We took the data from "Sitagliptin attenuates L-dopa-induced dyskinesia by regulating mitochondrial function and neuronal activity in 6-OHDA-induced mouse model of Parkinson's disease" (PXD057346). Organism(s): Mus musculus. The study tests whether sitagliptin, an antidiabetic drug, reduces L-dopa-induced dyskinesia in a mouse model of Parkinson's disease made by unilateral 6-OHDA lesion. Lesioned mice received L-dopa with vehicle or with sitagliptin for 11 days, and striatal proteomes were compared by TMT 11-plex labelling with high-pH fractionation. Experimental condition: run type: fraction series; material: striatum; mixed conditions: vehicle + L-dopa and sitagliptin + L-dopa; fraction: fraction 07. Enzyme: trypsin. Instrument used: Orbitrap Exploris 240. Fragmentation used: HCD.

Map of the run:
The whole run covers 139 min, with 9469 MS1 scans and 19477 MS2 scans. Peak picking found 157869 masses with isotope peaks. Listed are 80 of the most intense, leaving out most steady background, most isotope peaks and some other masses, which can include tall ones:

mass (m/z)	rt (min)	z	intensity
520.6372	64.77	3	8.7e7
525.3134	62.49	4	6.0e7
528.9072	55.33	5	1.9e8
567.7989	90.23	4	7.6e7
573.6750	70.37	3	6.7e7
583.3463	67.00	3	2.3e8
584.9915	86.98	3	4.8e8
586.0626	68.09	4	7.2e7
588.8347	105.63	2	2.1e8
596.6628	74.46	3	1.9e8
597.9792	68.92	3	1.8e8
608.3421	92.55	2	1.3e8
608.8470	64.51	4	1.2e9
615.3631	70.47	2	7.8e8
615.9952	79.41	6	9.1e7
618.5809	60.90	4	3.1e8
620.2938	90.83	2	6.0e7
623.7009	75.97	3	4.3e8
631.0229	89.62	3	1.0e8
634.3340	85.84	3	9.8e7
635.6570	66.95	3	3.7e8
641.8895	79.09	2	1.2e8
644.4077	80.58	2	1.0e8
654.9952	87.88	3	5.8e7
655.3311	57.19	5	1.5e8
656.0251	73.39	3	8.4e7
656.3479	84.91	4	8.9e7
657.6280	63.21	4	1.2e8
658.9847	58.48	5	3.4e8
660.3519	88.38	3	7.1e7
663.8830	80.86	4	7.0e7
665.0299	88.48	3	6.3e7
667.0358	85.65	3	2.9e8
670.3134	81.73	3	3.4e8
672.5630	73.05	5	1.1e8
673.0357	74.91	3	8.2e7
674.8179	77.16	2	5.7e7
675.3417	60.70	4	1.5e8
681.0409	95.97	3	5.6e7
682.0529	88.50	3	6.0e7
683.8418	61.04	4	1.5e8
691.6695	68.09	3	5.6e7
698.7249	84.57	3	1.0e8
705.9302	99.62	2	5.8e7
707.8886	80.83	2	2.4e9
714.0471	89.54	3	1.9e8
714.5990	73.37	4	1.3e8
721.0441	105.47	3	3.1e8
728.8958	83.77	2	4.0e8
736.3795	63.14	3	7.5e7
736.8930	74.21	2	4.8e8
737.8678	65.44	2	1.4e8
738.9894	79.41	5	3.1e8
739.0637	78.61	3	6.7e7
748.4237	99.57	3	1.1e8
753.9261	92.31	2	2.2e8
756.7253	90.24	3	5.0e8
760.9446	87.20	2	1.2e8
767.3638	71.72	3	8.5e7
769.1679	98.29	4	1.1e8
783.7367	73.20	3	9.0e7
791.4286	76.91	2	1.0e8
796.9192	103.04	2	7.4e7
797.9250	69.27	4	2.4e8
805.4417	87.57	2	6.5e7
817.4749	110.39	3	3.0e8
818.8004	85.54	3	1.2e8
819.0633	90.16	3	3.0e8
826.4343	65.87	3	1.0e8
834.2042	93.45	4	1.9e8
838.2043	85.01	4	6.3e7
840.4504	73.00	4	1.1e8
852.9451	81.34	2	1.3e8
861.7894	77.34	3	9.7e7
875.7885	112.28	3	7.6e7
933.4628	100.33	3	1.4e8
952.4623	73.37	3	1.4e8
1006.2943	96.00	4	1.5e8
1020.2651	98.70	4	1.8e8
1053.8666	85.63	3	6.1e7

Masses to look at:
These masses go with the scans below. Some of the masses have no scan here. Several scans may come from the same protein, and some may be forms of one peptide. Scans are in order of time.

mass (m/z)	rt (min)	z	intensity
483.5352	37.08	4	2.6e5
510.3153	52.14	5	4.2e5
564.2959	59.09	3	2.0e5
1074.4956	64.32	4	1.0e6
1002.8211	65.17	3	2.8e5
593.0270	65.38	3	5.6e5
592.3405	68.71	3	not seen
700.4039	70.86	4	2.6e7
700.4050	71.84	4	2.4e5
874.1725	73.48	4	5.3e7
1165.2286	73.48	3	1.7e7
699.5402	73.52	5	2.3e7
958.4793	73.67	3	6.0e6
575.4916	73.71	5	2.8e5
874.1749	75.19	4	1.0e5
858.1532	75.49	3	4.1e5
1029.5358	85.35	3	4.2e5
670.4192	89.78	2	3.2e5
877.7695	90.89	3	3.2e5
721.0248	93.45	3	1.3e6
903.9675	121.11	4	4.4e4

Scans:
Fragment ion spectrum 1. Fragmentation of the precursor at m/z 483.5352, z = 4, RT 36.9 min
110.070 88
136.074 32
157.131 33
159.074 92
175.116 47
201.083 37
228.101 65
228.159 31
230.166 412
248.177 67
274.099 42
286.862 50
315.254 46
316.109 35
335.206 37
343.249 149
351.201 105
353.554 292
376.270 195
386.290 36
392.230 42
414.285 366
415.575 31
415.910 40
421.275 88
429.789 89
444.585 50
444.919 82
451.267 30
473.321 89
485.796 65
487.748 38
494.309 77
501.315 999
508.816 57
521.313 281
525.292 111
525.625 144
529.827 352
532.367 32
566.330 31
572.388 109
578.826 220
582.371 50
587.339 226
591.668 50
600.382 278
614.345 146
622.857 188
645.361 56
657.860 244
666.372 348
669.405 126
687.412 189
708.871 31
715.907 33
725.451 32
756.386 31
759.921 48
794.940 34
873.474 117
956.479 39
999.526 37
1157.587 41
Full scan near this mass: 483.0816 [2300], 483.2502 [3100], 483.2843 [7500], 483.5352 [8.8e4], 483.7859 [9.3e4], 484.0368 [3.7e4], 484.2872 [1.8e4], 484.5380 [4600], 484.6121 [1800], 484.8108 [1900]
Candidate: (+229.16)-LASVSADAEVARRK(+229.16) (almost certain)
Peak assignments: 159.07 [AS internal]; 201.08 [AE internal]; 230.17 [intact tag]; 274.10 [SAD internal]; 286.86 [y5^3]; 315.25 [a1]; 316.11 [DAE internal]; 343.25 [b1]; 353.55 [y7^3]; 376.27 [y1]; 386.29 [a2]; 414.29 [b2]; 415.58 [y9^3]; 415.91 [y9^3 13C]; 421.28 [y5-17^2]; 429.79 [y5^2]; 444.59 [y10^3]; 473.32 [a3]; 485.80 [y6-17^2]; 494.31 [y6^2]; 501.32 [b3]; 521.31 [y7-17^2]; 529.83 [y7^2]; 532.37 [y2]; 572.39 [a4]; 578.83 [y8-17^2]; 582.37 [b4-18]; 587.34 [y8^2]; 600.38 [b4]; 614.35 [y9-17^2]; 622.86 [y9^2]; 657.86 [y10-17^2]; 666.37 [y10^2]; 669.41 [b5-18]; 687.41 [b5]; 715.91 [y11^2]; 794.94 [y13^2]; 873.47 [b7]

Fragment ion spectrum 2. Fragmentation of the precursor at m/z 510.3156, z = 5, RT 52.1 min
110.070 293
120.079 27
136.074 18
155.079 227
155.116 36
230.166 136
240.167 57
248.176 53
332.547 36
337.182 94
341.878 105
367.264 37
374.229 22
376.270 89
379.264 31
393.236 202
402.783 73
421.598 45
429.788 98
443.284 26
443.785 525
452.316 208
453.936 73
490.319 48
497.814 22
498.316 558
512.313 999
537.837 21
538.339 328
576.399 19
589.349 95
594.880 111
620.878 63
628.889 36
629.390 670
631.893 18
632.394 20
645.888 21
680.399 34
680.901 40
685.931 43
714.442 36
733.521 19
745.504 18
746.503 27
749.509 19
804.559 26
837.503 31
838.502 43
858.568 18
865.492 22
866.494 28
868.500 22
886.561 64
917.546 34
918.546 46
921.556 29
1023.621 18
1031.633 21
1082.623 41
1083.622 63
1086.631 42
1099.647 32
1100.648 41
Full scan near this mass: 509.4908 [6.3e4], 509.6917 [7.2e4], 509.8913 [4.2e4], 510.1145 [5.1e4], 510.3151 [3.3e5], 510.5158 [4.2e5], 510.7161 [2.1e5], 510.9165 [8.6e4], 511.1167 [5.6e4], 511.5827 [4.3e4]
Candidate: (+229.16)-IK(+229.16)GEHPGLS(-18.01)IGDVAK(+229.16)K(+229.16) (highly likely)
Peak assignments: 110.07 [Imm-H]; 155.08 [PG internal]; 230.17 [intact tag]; 337.18 [PGLS(-18.01) internal]; 341.88 [b5^3]; 367.26 [y2^2]; 374.23 [b6^3]; 376.27 [y1]; 379.26 [b3^2]; 393.24 [b7^3]; 402.78 [y3^2]; 443.79 [b4^2]; 452.32 [y4^2]; 453.94 [b9^3]; 512.31 [b5^2]; 538.34 [y6^2]; 589.35 [b7^2]; 594.88 [y7^2]; 620.88 [y8-17^2]; 629.39 [y8^2]; 645.89 [b8^2]; 680.40 [b9^2]; 680.90 [b9^2 13C]; 685.93 [y9^2]; 714.44 [y10^2]; 733.52 [y2]; 804.56 [y3]; 858.57 [a4]; 886.56 [b4]; 1023.62 [b5]

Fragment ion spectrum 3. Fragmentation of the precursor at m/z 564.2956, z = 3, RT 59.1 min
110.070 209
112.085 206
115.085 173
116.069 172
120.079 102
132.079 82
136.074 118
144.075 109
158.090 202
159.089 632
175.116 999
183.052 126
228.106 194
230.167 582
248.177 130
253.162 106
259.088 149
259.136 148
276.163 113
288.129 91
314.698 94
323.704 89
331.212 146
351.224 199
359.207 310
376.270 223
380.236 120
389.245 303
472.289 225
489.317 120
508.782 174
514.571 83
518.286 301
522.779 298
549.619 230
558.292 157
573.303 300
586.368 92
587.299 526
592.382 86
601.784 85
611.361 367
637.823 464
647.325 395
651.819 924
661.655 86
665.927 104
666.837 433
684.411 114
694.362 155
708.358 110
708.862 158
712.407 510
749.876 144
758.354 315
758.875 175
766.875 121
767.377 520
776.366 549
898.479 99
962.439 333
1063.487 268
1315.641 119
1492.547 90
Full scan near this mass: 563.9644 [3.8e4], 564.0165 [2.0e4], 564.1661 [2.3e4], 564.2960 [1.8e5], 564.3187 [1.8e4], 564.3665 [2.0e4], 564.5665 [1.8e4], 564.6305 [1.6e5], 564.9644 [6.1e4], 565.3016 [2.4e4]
Candidate: (+229.16)-ELRTWEEELTR (almost certain)
Peak assignments: 112.09 [Imm-R-17]; 158.09 [y1-17]; 159.09 [Imm-W]; 175.12 [y1]; 230.17 [intact tag]; 259.09 [EE internal]; 259.14 [y2-17]; 276.16 [y2]; 288.13 [TW internal]; 314.70 [b3^2]; 331.21 [a1]; 359.21 [b1]; 389.25 [y3]; 472.29 [b2]; 518.29 [y4]; 522.78 [b6^2]; 558.29 [prec-18^3]; 587.30 [b7^2]; 601.78 [y9-17^2]; 611.36 [b3-17]; 647.33 [y5]; 651.82 [b8^2]; 666.84 [y10^2]; 708.36 [b9^2]; 708.86 [b9^2 13C]; 712.41 [b4-17]; 749.88 [b10-18^2]; 758.35 [y6-18]; 776.37 [y6]; 898.48 [b5-17]; 962.44 [y7]; 1063.49 [y8]; 1315.64 [y10-17]

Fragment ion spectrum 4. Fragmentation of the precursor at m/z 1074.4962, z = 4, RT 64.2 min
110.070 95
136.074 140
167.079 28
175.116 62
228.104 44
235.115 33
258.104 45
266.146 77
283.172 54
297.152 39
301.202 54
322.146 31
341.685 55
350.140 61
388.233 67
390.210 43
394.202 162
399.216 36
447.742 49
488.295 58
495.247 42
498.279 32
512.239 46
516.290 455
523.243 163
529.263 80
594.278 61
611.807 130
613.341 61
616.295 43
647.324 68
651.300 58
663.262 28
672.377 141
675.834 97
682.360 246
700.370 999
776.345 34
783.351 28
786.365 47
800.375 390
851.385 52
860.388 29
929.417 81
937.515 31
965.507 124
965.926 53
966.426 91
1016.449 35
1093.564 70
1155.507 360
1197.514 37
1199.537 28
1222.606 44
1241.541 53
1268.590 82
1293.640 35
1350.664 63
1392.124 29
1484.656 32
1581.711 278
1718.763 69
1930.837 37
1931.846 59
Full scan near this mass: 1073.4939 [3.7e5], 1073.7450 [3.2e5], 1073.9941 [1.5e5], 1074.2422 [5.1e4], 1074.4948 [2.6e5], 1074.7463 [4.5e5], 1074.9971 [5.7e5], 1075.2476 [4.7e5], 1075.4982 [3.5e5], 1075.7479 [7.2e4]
Candidate: (+229.16)-ASQPSPPAQEAGYSTLAQSYTPDHPSELPEEPSSPQER (almost certain)
Peak assignments: 110.07 [Imm-H]; 136.07 [Imm-Y]; 175.12 [y1]; 235.12 [HP internal]; 258.10 [QE internal]; 266.15 [PPA internal]; 297.15 [PAQ internal]; 301.20 [b1]; 322.15 [HPS internal]; 350.14 [PDH internal]; 388.23 [b2]; 394.20 [PPAQ internal]; 488.30 [a3]; 498.28 [b3-18]; 512.24 [y4-17]; 516.29 [b3]; 523.24 [PPAQE internal]; 529.26 [y4]; 594.28 [PPAQEA internal]; 613.34 [b4]; 616.30 [y5]; 663.26 [PDHPSE internal]; 672.38 [a5]; 682.36 [b5-18]; 700.37 [b5]; 783.35 [y7-17]; 800.38 [y7]; 929.42 [y8]; 937.52 [a8]; 965.51 [b8]; 965.93 [y17^2]; 966.43 [y17^2 13C]; 1016.45 [y18^2]; 1093.56 [b9]; 1155.51 [y10]; 1222.61 [b10]; 1268.59 [y11]; 1293.64 [b11]; 1350.66 [b12]; 1484.66 [y13]; 1581.71 [y14]; 1718.76 [y15]; 1930.84 [y17]; 1931.85 [y17 13C]

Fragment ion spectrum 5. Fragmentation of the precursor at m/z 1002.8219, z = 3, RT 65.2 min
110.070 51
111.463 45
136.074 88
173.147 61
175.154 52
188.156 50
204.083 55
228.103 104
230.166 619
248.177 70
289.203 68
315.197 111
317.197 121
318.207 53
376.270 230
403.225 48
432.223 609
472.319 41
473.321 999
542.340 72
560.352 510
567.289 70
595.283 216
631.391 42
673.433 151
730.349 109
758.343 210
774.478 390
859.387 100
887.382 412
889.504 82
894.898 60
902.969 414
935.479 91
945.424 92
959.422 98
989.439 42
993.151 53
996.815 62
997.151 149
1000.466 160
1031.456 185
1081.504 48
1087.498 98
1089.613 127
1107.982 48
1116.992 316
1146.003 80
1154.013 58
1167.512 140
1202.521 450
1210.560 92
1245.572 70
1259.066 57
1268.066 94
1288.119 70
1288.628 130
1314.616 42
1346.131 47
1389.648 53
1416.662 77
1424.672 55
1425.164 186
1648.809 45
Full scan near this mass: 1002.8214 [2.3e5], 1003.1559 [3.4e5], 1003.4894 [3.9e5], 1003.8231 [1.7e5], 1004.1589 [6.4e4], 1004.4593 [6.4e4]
Candidate: (+229.16)-SDYYELSDSRGSAQESLDTISPK(+229.16) (almost certain)
Peak assignments: 136.07 [Imm-Y]; 230.17 [intact tag]; 289.20 [a1]; 317.20 [b1]; 376.27 [y1]; 432.22 [b2]; 473.32 [y2]; 542.34 [y3-18]; 560.35 [y3]; 567.29 [a3]; 595.28 [b3]; 673.43 [y4]; 730.35 [a4]; 758.34 [b4]; 774.48 [y5]; 859.39 [a5]; 887.38 [b5]; 889.50 [y6]; 894.90 [b14^2]; 902.97 [y15^2]; 959.42 [b15^2]; 996.82 [prec-18^3]; 997.15 [prec-17^3]; 1000.47 [b6]; 1087.50 [b7]; 1089.61 [y8]; 1107.98 [b18-18^2]; 1116.99 [b18^2]; 1167.51 [b19^2]; 1202.52 [b8]; 1259.07 [b21-17^2]; 1288.12 [y21^2]; 1288.63 [y21^2 13C]

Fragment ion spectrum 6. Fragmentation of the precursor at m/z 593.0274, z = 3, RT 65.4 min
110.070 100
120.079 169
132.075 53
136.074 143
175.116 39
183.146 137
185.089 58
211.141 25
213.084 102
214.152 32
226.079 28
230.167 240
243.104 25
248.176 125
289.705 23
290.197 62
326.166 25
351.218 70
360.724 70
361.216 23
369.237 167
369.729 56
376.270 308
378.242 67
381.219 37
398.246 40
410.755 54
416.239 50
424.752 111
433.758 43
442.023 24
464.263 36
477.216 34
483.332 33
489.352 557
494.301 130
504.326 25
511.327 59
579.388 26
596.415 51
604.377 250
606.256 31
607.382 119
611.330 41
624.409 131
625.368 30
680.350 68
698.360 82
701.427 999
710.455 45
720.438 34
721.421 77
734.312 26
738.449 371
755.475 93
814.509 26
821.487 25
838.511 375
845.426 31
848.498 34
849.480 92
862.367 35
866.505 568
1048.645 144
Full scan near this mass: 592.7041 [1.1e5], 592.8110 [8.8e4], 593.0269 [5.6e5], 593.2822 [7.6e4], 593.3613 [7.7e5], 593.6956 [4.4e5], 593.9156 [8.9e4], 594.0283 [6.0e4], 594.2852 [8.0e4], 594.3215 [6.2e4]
Candidate: QLRLINQPLPDLK(+229.16) (almost certain)
Peak assignments: 183.15 [PL-28 internal]; 185.09 [PD-28 internal]; 211.14 [PL internal]; 213.08 [PD internal]; 214.15 [a2]; 230.17 [intact tag]; 243.10 [NQ internal]; 326.17 [LPD internal]; 351.22 [y4^2]; 360.72 [b6-18^2]; 361.22 [b6-17^2]; 369.73 [b6^2]; 376.27 [y1]; 381.22 [b3-17]; 398.25 [b3]; 424.75 [b7-18^2]; 433.76 [b7^2]; 483.33 [a4]; 489.35 [y2]; 494.30 [b4-17]; 511.33 [b4]; 596.42 [a5]; 604.38 [y3]; 607.38 [b5-17]; 624.41 [b5]; 625.37 [y9-17^2]; 701.43 [y4]; 710.46 [a6]; 720.44 [b6-18]; 721.42 [b6-17]; 738.45 [b6]; 814.51 [y5]; 838.51 [a7]; 848.50 [b7-18]; 849.48 [b7-17]; 866.51 [b7]

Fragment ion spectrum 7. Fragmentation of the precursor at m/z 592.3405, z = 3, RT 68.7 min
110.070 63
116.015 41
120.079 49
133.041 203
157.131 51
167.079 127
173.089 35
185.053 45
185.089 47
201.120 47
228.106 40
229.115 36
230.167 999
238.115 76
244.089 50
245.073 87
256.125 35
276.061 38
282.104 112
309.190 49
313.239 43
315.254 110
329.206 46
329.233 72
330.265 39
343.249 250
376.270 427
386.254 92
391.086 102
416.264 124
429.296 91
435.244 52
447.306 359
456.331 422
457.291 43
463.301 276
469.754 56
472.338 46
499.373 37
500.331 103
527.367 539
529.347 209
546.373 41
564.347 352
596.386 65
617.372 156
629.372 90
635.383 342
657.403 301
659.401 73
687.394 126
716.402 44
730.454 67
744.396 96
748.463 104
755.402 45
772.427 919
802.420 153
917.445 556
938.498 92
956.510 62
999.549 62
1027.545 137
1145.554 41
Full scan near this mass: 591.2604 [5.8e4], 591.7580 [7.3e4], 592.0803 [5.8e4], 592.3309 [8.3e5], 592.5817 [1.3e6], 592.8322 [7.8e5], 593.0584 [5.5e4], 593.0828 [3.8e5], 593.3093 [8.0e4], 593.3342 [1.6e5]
Candidate: (+229.16)-VSLQDPSALATSK(+229.16) (almost certain)
Peak assignments: 230.17 [intact tag]; 238.12 [PSA-18 internal]; 256.13 [PSA internal]; 309.19 [y4-18^2]; 329.23 [b1]; 376.27 [y1]; 416.26 [b2]; 463.30 [y2]; 529.35 [b3]; 564.35 [y3]; 617.37 [y4-18]; 635.38 [y4]; 657.40 [b4]; 730.45 [y5-18]; 748.46 [y5]; 755.40 [b5-17]; 772.43 [b5]; 938.50 [b7-18]; 956.51 [b7]; 999.55 [a8]; 1027.55 [b8]

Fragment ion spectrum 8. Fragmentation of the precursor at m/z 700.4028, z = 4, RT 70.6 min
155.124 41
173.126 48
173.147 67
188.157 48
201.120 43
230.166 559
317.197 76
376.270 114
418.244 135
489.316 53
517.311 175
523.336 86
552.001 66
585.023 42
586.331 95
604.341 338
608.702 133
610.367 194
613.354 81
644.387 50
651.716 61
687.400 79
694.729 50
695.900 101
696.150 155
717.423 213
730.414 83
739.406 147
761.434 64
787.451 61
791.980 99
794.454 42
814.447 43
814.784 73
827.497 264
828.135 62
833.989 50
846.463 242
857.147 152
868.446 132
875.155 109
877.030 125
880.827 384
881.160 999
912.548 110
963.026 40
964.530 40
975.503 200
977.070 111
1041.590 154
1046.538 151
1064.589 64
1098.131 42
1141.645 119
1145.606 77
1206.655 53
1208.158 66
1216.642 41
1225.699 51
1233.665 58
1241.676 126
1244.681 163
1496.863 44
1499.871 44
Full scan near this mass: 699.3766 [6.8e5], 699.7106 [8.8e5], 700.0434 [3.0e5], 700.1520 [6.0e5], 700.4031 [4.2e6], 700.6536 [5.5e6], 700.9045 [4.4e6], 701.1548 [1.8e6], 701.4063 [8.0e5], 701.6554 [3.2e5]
Candidate: (+229.16)-STVSIEEAVAK(+229.16)K(+229.16)EESFK(+229.16) (almost certain)
Peak assignments: 173.13 [TV-28 internal]; 201.12 [TV internal]; 230.17 [intact tag]; 317.20 [b1]; 376.27 [y1]; 418.24 [b2]; 489.32 [a3]; 517.31 [b3]; 523.34 [y2]; 552.00 [y8^3]; 585.02 [y9^3]; 586.33 [b4-18]; 604.34 [b4]; 608.70 [y10^3]; 610.37 [y3]; 613.35 [y6^2]; 644.39 [b12^3]; 651.72 [y11^3]; 687.40 [b13^3]; 694.73 [y12^3]; 695.90 [prec-18^4]; 696.15 [prec-17^4]; 717.42 [b5]; 730.41 [b14^3]; 739.41 [y4]; 761.43 [y14^3]; 787.45 [b11^2]; 791.98 [y7^2]; 794.45 [y15^3]; 827.50 [y8^2]; 828.14 [y16^3]; 846.46 [b6]; 868.45 [y5]; 877.03 [y9^2]; 912.55 [y10^2]; 975.50 [b7]; 977.07 [y11^2]; 1041.59 [y12^2]; 1046.54 [b8]; 1098.13 [y13^2]; 1141.65 [y14^2]; 1145.61 [b9]; 1216.64 [b10]; 1225.70 [y6]

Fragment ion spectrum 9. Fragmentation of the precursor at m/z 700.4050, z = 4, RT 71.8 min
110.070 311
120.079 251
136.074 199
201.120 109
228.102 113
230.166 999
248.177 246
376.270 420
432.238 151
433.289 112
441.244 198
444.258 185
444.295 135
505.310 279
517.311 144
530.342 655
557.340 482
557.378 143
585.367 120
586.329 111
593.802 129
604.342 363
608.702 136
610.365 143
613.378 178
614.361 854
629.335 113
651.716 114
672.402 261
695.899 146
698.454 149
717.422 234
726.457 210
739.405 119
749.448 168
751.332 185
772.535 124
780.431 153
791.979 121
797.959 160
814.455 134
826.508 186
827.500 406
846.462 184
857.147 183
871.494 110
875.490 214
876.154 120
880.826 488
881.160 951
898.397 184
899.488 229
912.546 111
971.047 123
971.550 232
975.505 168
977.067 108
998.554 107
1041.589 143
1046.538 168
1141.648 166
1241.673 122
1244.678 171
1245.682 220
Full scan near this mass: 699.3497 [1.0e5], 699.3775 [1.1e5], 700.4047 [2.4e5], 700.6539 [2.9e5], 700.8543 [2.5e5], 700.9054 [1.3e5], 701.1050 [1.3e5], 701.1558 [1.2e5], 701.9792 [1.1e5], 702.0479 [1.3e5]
The same precursor as scan 8. Shared peaks include that scan's y7^2, y8^2, y10^2, y10^3, y11^2, y11^3, y12^2 and y14^2.
Candidate: (+229.16)-STVSIEEAVAK(+229.16)K(+229.16)EESFK(+229.16) (almost certain)
Peak assignments: 120.08 [Imm-F]; 230.17 [intact tag]; 376.27 [y1]; 517.31 [b3]; 586.33 [b4-18]; 604.34 [b4]; 608.70 [y10^3]; 610.37 [y3]; 651.72 [y11^3]; 695.90 [prec-18^4]; 717.42 [b5]; 739.41 [y4]; 791.98 [y7^2]; 827.50 [y8^2]; 846.46 [b6]; 912.55 [y10^2]; 975.51 [b7]; 977.07 [y11^2]; 1041.59 [y12^2]; 1046.54 [b8]; 1141.65 [y14^2]

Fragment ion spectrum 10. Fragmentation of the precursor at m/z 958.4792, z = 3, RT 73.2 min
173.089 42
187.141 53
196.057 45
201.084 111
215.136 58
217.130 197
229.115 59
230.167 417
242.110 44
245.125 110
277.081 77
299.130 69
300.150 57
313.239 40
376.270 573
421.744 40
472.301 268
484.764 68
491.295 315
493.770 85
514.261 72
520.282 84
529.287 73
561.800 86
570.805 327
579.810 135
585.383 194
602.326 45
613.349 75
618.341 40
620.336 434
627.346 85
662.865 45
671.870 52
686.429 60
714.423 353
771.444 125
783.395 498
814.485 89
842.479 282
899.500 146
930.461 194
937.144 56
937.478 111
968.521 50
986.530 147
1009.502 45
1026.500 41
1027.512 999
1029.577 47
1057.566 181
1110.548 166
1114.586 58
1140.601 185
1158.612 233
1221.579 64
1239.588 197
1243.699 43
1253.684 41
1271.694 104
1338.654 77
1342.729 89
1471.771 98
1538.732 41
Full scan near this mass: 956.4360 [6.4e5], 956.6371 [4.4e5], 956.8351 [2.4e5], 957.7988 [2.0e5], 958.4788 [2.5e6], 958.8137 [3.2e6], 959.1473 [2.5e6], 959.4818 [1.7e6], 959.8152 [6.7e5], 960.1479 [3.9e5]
Candidate: NK(+229.16)LEGAGSATIAEVEM(+15.99)PFYEDK(+229.16) (almost certain)
Peak assignments: 173.09 [AT internal]; 187.14 [TI-28 internal]; 201.08 [AE internal]; 215.14 [TI internal]; 217.13 [PF-28 internal]; 229.12 [EV internal]; 230.17 [intact tag]; 245.13 [PF internal]; 277.08 [EM(+15.99) internal]; 300.15 [LEG internal]; 376.27 [y1]; 421.74 [b6^2]; 472.30 [b2]; 484.76 [b8-18^2]; 491.30 [y2]; 493.77 [b8^2]; 514.26 [y6^2]; 520.28 [b9-18^2]; 529.29 [b9^2]; 570.81 [b10-18^2]; 579.81 [b10^2]; 585.38 [b3]; 602.33 [y3-18]; 620.34 [y3]; 627.35 [b11-18^2]; 662.87 [b12-18^2]; 671.87 [b12^2]; 686.43 [a4]; 714.42 [b4]; 771.44 [b5]; 783.40 [y4]; 814.49 [a6]; 842.48 [b6]; 899.50 [b7]; 930.46 [y5]; 937.14 [prec-64^3]; 937.48 [prec-64^3 13C]; 968.52 [b8-18]; 986.53 [b8]; 1009.50 [y6-18]; 1027.51 [y6]; 1029.58 [a9]; 1057.57 [b9]; 1110.55 [y7-64]; 1140.60 [b10-18]; 1158.61 [b10]; 1239.59 [y8-64]; 1243.70 [a11]; 1253.68 [b11-18]; 1271.69 [b11]; 1338.65 [y9-64]; 1342.73 [b12]; 1471.77 [b13]; 1538.73 [y11-64]

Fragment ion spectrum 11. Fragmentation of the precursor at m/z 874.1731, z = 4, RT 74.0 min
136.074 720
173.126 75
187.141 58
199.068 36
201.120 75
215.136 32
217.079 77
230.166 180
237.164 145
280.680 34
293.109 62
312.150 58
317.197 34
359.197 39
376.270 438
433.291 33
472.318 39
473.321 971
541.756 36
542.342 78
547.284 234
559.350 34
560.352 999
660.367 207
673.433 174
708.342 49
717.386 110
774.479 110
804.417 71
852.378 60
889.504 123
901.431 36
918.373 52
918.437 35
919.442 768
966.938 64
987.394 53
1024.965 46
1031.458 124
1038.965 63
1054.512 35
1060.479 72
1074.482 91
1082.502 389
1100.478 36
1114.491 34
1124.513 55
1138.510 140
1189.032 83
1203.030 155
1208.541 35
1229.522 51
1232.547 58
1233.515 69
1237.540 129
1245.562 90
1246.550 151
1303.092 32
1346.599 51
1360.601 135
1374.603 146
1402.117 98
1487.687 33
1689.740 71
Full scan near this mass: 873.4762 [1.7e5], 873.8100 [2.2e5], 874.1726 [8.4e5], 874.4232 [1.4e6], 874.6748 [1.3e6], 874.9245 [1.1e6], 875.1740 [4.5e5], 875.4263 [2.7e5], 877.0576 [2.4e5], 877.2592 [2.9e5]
Compared with scan 5, the neutral mass is about 487.22 Da heavier. Shared peaks include scan 5's b1, y1, y2, y3, y4, y5 and y6. Moved by the same mass: that scan's b2 to 919.44 (b7 here), b3 to 1082.50 (b8 here), b4 to 1245.56 (b9 here), b5 to 1374.60 (b10 here), b6 to 1487.69 (b11 here).
Candidate: (+229.16)-STELGSDYYELSDSRGSAQESLDTISPK(+229.16) (almost certain)
Peak assignments: 136.07 [Imm-Y]; 173.13 [LS-28 internal]; 187.14 [TI-28 internal]; 199.07 [ES-18 internal]; 201.12 [LS internal]; 215.14 [TI internal]; 217.08 [ES internal]; 230.17 [intact tag]; 237.16 [y2^2]; 280.68 [y3^2]; 293.11 [YE internal]; 317.20 [b1]; 376.27 [y1]; 473.32 [y2]; 542.34 [y3-18]; 547.28 [b3]; 560.35 [y3]; 660.37 [b4]; 673.43 [y4]; 717.39 [b5]; 774.48 [y5]; 804.42 [b6]; 889.50 [y6]; 901.43 [b7-18]; 919.44 [b7]; 966.94 [b15^2]; 1038.97 [b17^2]; 1054.51 [a8]; 1074.48 [b18^2]; 1082.50 [b8]; 1138.51 [b19^2]; 1203.03 [b20^2]; 1237.54 [b21-18^2]; 1245.56 [b9]; 1246.55 [b21^2]; 1303.09 [b22^2]; 1360.60 [b23^2]; 1374.60 [b10]; 1402.12 [b24-18^2]; 1487.69 [b11]; 1689.74 [b13]

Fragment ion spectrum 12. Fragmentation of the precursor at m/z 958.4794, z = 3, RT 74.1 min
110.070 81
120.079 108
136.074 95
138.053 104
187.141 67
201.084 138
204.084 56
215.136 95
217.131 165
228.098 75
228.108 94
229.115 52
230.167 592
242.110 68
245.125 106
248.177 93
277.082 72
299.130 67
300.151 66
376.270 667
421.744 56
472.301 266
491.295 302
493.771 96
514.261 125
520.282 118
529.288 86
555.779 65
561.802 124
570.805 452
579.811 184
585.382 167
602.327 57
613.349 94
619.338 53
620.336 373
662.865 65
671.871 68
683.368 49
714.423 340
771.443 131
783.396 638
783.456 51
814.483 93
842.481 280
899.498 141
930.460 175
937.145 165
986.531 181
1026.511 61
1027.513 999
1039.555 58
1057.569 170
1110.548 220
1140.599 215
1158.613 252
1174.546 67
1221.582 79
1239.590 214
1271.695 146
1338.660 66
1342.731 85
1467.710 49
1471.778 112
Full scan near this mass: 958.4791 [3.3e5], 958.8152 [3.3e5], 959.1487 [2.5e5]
The same precursor as scan 10. Recurring here: that scan's b13, y1, y2, y3, y4, y5, y6 and y6^2.
Candidate: NK(+229.16)LEGAGSATIAEVEM(+15.99)PFYEDK(+229.16) (almost certain)
Peak assignments: 120.08 [Imm-F]; 136.07 [Imm-Y]; 187.14 [TI-28 internal]; 201.08 [AE internal]; 215.14 [TI internal]; 217.13 [PF-28 internal]; 229.12 [EV internal]; 230.17 [intact tag]; 245.13 [PF internal]; 277.08 [EM(+15.99) internal]; 300.15 [LEG internal]; 376.27 [y1]; 421.74 [b6^2]; 472.30 [b2]; 491.30 [y2]; 493.77 [b8^2]; 514.26 [y6^2]; 520.28 [b9-18^2]; 529.29 [b9^2]; 570.81 [b10-18^2]; 579.81 [b10^2]; 585.38 [b3]; 602.33 [y3-18]; 620.34 [y3]; 662.87 [b12-18^2]; 671.87 [b12^2]; 714.42 [b4]; 771.44 [b5]; 783.40 [y4]; 814.48 [a6]; 842.48 [b6]; 899.50 [b7]; 930.46 [y5]; 937.15 [prec-64^3]; 986.53 [b8]; 1027.51 [y6]; 1039.56 [b9-18]; 1057.57 [b9]; 1110.55 [y7-64]; 1140.60 [b10-18]; 1158.61 [b10]; 1174.55 [y7]; 1239.59 [y8-64]; 1271.70 [b11]; 1338.66 [y9-64]; 1342.73 [b12]; 1471.78 [b13]

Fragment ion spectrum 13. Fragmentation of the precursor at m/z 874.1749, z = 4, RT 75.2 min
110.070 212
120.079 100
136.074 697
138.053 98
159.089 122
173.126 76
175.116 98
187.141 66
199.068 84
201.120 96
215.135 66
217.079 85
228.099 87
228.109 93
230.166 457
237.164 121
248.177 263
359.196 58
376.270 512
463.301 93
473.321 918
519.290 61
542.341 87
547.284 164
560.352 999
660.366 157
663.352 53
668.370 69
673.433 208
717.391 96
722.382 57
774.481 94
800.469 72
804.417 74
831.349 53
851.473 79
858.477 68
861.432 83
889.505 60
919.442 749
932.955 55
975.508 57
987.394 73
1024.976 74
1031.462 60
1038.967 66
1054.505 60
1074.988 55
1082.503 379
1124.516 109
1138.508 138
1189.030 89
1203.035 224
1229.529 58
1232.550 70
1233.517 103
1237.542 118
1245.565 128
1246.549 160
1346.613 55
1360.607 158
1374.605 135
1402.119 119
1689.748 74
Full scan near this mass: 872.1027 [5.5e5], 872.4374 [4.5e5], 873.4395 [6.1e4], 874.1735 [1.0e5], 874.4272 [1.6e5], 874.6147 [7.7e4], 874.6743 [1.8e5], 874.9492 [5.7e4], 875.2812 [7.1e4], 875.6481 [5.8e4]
The same precursor as scan 11. Shared peaks include that scan's b23^2, y1, y2, y2^2, y3, y4, y5 and y6.
Candidate: (+229.16)-STELGSDYYELSDSRGSAQESLDTISPK(+229.16) (almost certain)
Peak assignments: 136.07 [Imm-Y]; 173.13 [LS-28 internal]; 187.14 [TI-28 internal]; 199.07 [ES-18 internal]; 201.12 [LS internal]; 215.14 [TI internal]; 217.08 [ES internal]; 230.17 [intact tag]; 237.16 [y2^2]; 376.27 [y1]; 473.32 [y2]; 519.29 [a3]; 542.34 [y3-18]; 547.28 [b3]; 560.35 [y3]; 660.37 [b4]; 673.43 [y4]; 717.39 [b5]; 774.48 [y5]; 804.42 [b6]; 889.51 [y6]; 919.44 [b7]; 1038.97 [b17^2]; 1054.51 [a8]; 1082.50 [b8]; 1138.51 [b19^2]; 1203.04 [b20^2]; 1237.54 [b21-18^2]; 1245.57 [b9]; 1246.55 [b21^2]; 1346.61 [a10]; 1360.61 [b23^2]; 1374.61 [b10]; 1402.12 [b24-18^2]; 1689.75 [b13]

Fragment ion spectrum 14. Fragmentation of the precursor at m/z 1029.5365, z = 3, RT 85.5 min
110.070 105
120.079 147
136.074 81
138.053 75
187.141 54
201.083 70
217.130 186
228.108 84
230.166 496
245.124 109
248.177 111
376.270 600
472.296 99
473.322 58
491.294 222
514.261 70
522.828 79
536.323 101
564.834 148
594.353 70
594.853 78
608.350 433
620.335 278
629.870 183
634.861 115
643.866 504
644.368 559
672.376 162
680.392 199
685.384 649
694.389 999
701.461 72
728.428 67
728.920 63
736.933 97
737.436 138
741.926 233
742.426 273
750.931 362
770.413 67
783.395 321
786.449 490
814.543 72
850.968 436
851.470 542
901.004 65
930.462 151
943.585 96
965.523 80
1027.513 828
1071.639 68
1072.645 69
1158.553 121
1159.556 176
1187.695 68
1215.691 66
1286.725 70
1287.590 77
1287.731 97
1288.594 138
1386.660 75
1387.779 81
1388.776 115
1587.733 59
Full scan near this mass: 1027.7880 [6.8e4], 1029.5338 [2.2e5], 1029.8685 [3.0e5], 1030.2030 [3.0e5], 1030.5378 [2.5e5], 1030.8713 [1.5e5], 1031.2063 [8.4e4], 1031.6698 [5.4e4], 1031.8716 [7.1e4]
Compared with scan 12, the neutral mass is about 213.17 Da heavier. The peaks in common include that scan's y1, y2, y3, y4, y5, y6 and y6^2.
Candidate: (+229.16)-NK(+229.16)LEGAGSATIAEVEMPFYEDK(+229.16) (almost certain)
Peak assignments: 120.08 [Imm-F]; 136.07 [Imm-Y]; 201.08 [AE internal]; 217.13 [PF-28 internal]; 230.17 [intact tag]; 245.12 [PF internal]; 376.27 [y1]; 472.30 [b4^2]; 491.29 [y2]; 514.26 [y6^2]; 536.32 [b6^2]; 564.83 [b7^2]; 608.35 [b8^2]; 620.34 [y3]; 634.86 [b9-18^2]; 643.87 [b9^2]; 644.37 [b9^2 13C]; 685.38 [b10-18^2]; 694.39 [b10^2]; 701.46 [b2]; 741.93 [b11-18^2]; 742.43 [b11-18^2 13C]; 750.93 [b11^2]; 783.40 [y4]; 786.45 [b12^2]; 814.54 [b3]; 850.97 [b13^2]; 851.47 [b13^2 13C]; 930.46 [y5]; 943.59 [b4]; 1027.51 [y6]; 1071.64 [b6]; 1072.65 [b6 13C]; 1158.55 [y7]; 1187.70 [a8]; 1215.69 [b8]; 1286.73 [b9]; 1287.59 [y8]; 1287.73 [b9 13C]; 1386.66 [y9]; 1387.78 [b10]; 1388.78 [b10 13C]

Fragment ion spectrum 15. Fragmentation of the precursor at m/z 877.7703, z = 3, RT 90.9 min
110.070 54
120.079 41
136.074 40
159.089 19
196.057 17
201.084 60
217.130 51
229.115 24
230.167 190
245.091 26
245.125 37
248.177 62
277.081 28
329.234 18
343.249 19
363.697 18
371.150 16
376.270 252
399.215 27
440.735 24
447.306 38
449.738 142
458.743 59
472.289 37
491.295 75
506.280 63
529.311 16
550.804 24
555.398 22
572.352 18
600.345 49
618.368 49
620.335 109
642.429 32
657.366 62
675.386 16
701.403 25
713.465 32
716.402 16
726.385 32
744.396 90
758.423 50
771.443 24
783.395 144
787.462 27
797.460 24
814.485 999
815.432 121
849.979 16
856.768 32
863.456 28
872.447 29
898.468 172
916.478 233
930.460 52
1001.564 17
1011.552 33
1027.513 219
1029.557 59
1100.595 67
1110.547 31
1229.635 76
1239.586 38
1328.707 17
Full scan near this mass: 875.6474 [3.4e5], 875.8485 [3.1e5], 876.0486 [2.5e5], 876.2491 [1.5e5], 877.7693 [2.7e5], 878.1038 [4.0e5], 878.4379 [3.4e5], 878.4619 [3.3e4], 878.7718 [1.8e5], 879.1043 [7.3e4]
Compared with scan 10, the neutral mass is about 242.13 Da lighter. Shared peaks include scan 10's y1, y2, y3, y4, y5 and y6. Moved by the same mass: scan 10's b3 to 343.25 (b1 here), b4 to 472.29 (b2 here), b5 to 529.31 (b3 here), b6 to 600.35 (b4 here), b7 to 657.37 (b5 here).
Candidate: (+229.16)-LEGAGSATIAEVEM(+15.99)PFYEDK(+229.16) (almost certain)
Peak assignments: 120.08 [Imm-F]; 136.07 [Imm-Y]; 201.08 [AE internal]; 217.13 [PF-28 internal]; 229.12 [EV internal]; 230.17 [intact tag]; 245.09 [M(+15.99)P internal]; 245.13 [PF internal]; 277.08 [EM(+15.99) internal]; 343.25 [b1]; 376.27 [y1]; 472.29 [b2]; 491.30 [y2]; 529.31 [b3]; 572.35 [a4]; 600.35 [b4]; 620.34 [y3]; 657.37 [b5]; 716.40 [a6]; 726.39 [b6-18]; 744.40 [b6]; 783.40 [y4]; 815.43 [b7]; 898.47 [b8-18]; 916.48 [b8]; 930.46 [y5]; 1001.56 [a9]; 1011.55 [b9-18]; 1027.51 [y6]; 1029.56 [b9]; 1100.60 [b10]; 1110.55 [y7-64]; 1229.64 [b11]; 1239.59 [y8-64]; 1328.71 [b12]

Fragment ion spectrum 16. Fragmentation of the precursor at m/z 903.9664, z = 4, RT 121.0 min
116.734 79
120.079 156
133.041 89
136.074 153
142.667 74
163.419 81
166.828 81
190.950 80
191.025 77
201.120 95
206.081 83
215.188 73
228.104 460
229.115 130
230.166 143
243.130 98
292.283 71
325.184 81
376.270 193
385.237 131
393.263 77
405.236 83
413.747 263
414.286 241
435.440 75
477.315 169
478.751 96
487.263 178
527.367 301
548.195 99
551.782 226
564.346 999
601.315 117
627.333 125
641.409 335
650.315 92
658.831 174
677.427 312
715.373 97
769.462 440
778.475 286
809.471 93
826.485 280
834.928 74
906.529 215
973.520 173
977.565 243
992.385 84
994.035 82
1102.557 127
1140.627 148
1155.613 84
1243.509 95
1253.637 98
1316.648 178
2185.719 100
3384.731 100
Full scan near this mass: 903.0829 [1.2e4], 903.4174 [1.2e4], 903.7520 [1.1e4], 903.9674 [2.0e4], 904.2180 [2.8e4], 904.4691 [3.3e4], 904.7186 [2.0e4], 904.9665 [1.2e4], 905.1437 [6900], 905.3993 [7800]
Candidate: (+229.16)-LAINQGM(+15.99)EVDLVTGLAIEEAC(+57.02)YAQTISTK(+229.16) (almost certain)
Peak assignments: 133.04 [Imm-C(cam)]; 136.07 [Imm-Y]; 201.12 [VT internal]; 229.12 [EV internal]; 230.17 [intact tag]; 243.13 [IE internal]; 376.27 [y1]; 414.29 [b2]; 477.32 [y2]; 527.37 [b3]; 564.35 [y3]; 641.41 [b4]; 677.43 [y4]; 769.46 [b5]; 778.48 [y5]; 826.49 [b6]; 906.53 [y6]; 973.52 [b7]; 977.57 [y7]; 1102.56 [b8]; 1140.63 [y8]; 1316.65 [b10]

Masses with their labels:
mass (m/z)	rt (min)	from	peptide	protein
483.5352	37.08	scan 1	(+229.16)-LASVSADAEVARRK(+229.16)	Map2
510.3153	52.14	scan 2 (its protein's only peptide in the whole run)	(+229.16)-IK(+229.16)GEHPGLS(-18.01)IGDVAK(+229.16)K(+229.16)	Hmgb1 (rests on one peptide)
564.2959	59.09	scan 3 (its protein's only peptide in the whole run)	(+229.16)-ELRTWEEELTR	Map3k9 (rests on one peptide)
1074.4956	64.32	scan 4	(+229.16)-ASQPSPPAQEAGYSTLAQSYTPDHPSELPEEPSSPQER	Map2
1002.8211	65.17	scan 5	(+229.16)-SDYYELSDSRGSAQESLDTISPK(+229.16)	Map2
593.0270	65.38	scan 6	QLRLINQPLPDLK(+229.16)	Map2
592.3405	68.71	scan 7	(+229.16)-VSLQDPSALATSK(+229.16)	Map2
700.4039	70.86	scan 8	(+229.16)-STVSIEEAVAK(+229.16)K(+229.16)EESFK(+229.16)	Map2
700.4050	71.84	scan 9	(+229.16)-STVSIEEAVAK(+229.16)K(+229.16)EESFK(+229.16)	Map2
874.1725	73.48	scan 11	(+229.16)-STELGSDYYELSDSRGSAQESLDTISPK(+229.16)	Map2
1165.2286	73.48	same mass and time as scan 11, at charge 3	(+229.16)-STELGSDYYELSDSRGSAQESLDTISPK(+229.16)	Map2
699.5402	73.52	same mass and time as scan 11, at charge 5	(+229.16)-STELGSDYYELSDSRGSAQESLDTISPK(+229.16)	Map2
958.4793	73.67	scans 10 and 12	NK(+229.16)LEGAGSATIAEVEM(+15.99)PFYEDK(+229.16)	Map2
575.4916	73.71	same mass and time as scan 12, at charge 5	NK(+229.16)LEGAGSATIAEVEM(+15.99)PFYEDK(+229.16)	Map2
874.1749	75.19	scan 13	(+229.16)-STELGSDYYELSDSRGSAQESLDTISPK(+229.16)	Map2
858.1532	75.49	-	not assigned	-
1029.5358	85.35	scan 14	(+229.16)-NK(+229.16)LEGAGSATIAEVEMPFYEDK(+229.16)	Map2
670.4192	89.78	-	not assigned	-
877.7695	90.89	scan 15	(+229.16)-LEGAGSATIAEVEM(+15.99)PFYEDK(+229.16)	Map2
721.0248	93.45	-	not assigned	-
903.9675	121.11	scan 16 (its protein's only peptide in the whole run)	(+229.16)-LAINQGM(+15.99)EVDLVTGLAIEEAC(+57.02)YAQTISTK(+229.16)	Auh (rests on one peptide)

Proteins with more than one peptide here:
- Scans 1, 4, 5, 6, 7, 8, 9, 10, 11, 12, 13, 14 and 15: 9 peptides of Microtubule-associated protein 2 (Map2, P20357). These scans cover residues 350-362, 444-460, 543-564, 583-610, 622-659, 821-834 and 1660-1672 of its 1828 residues.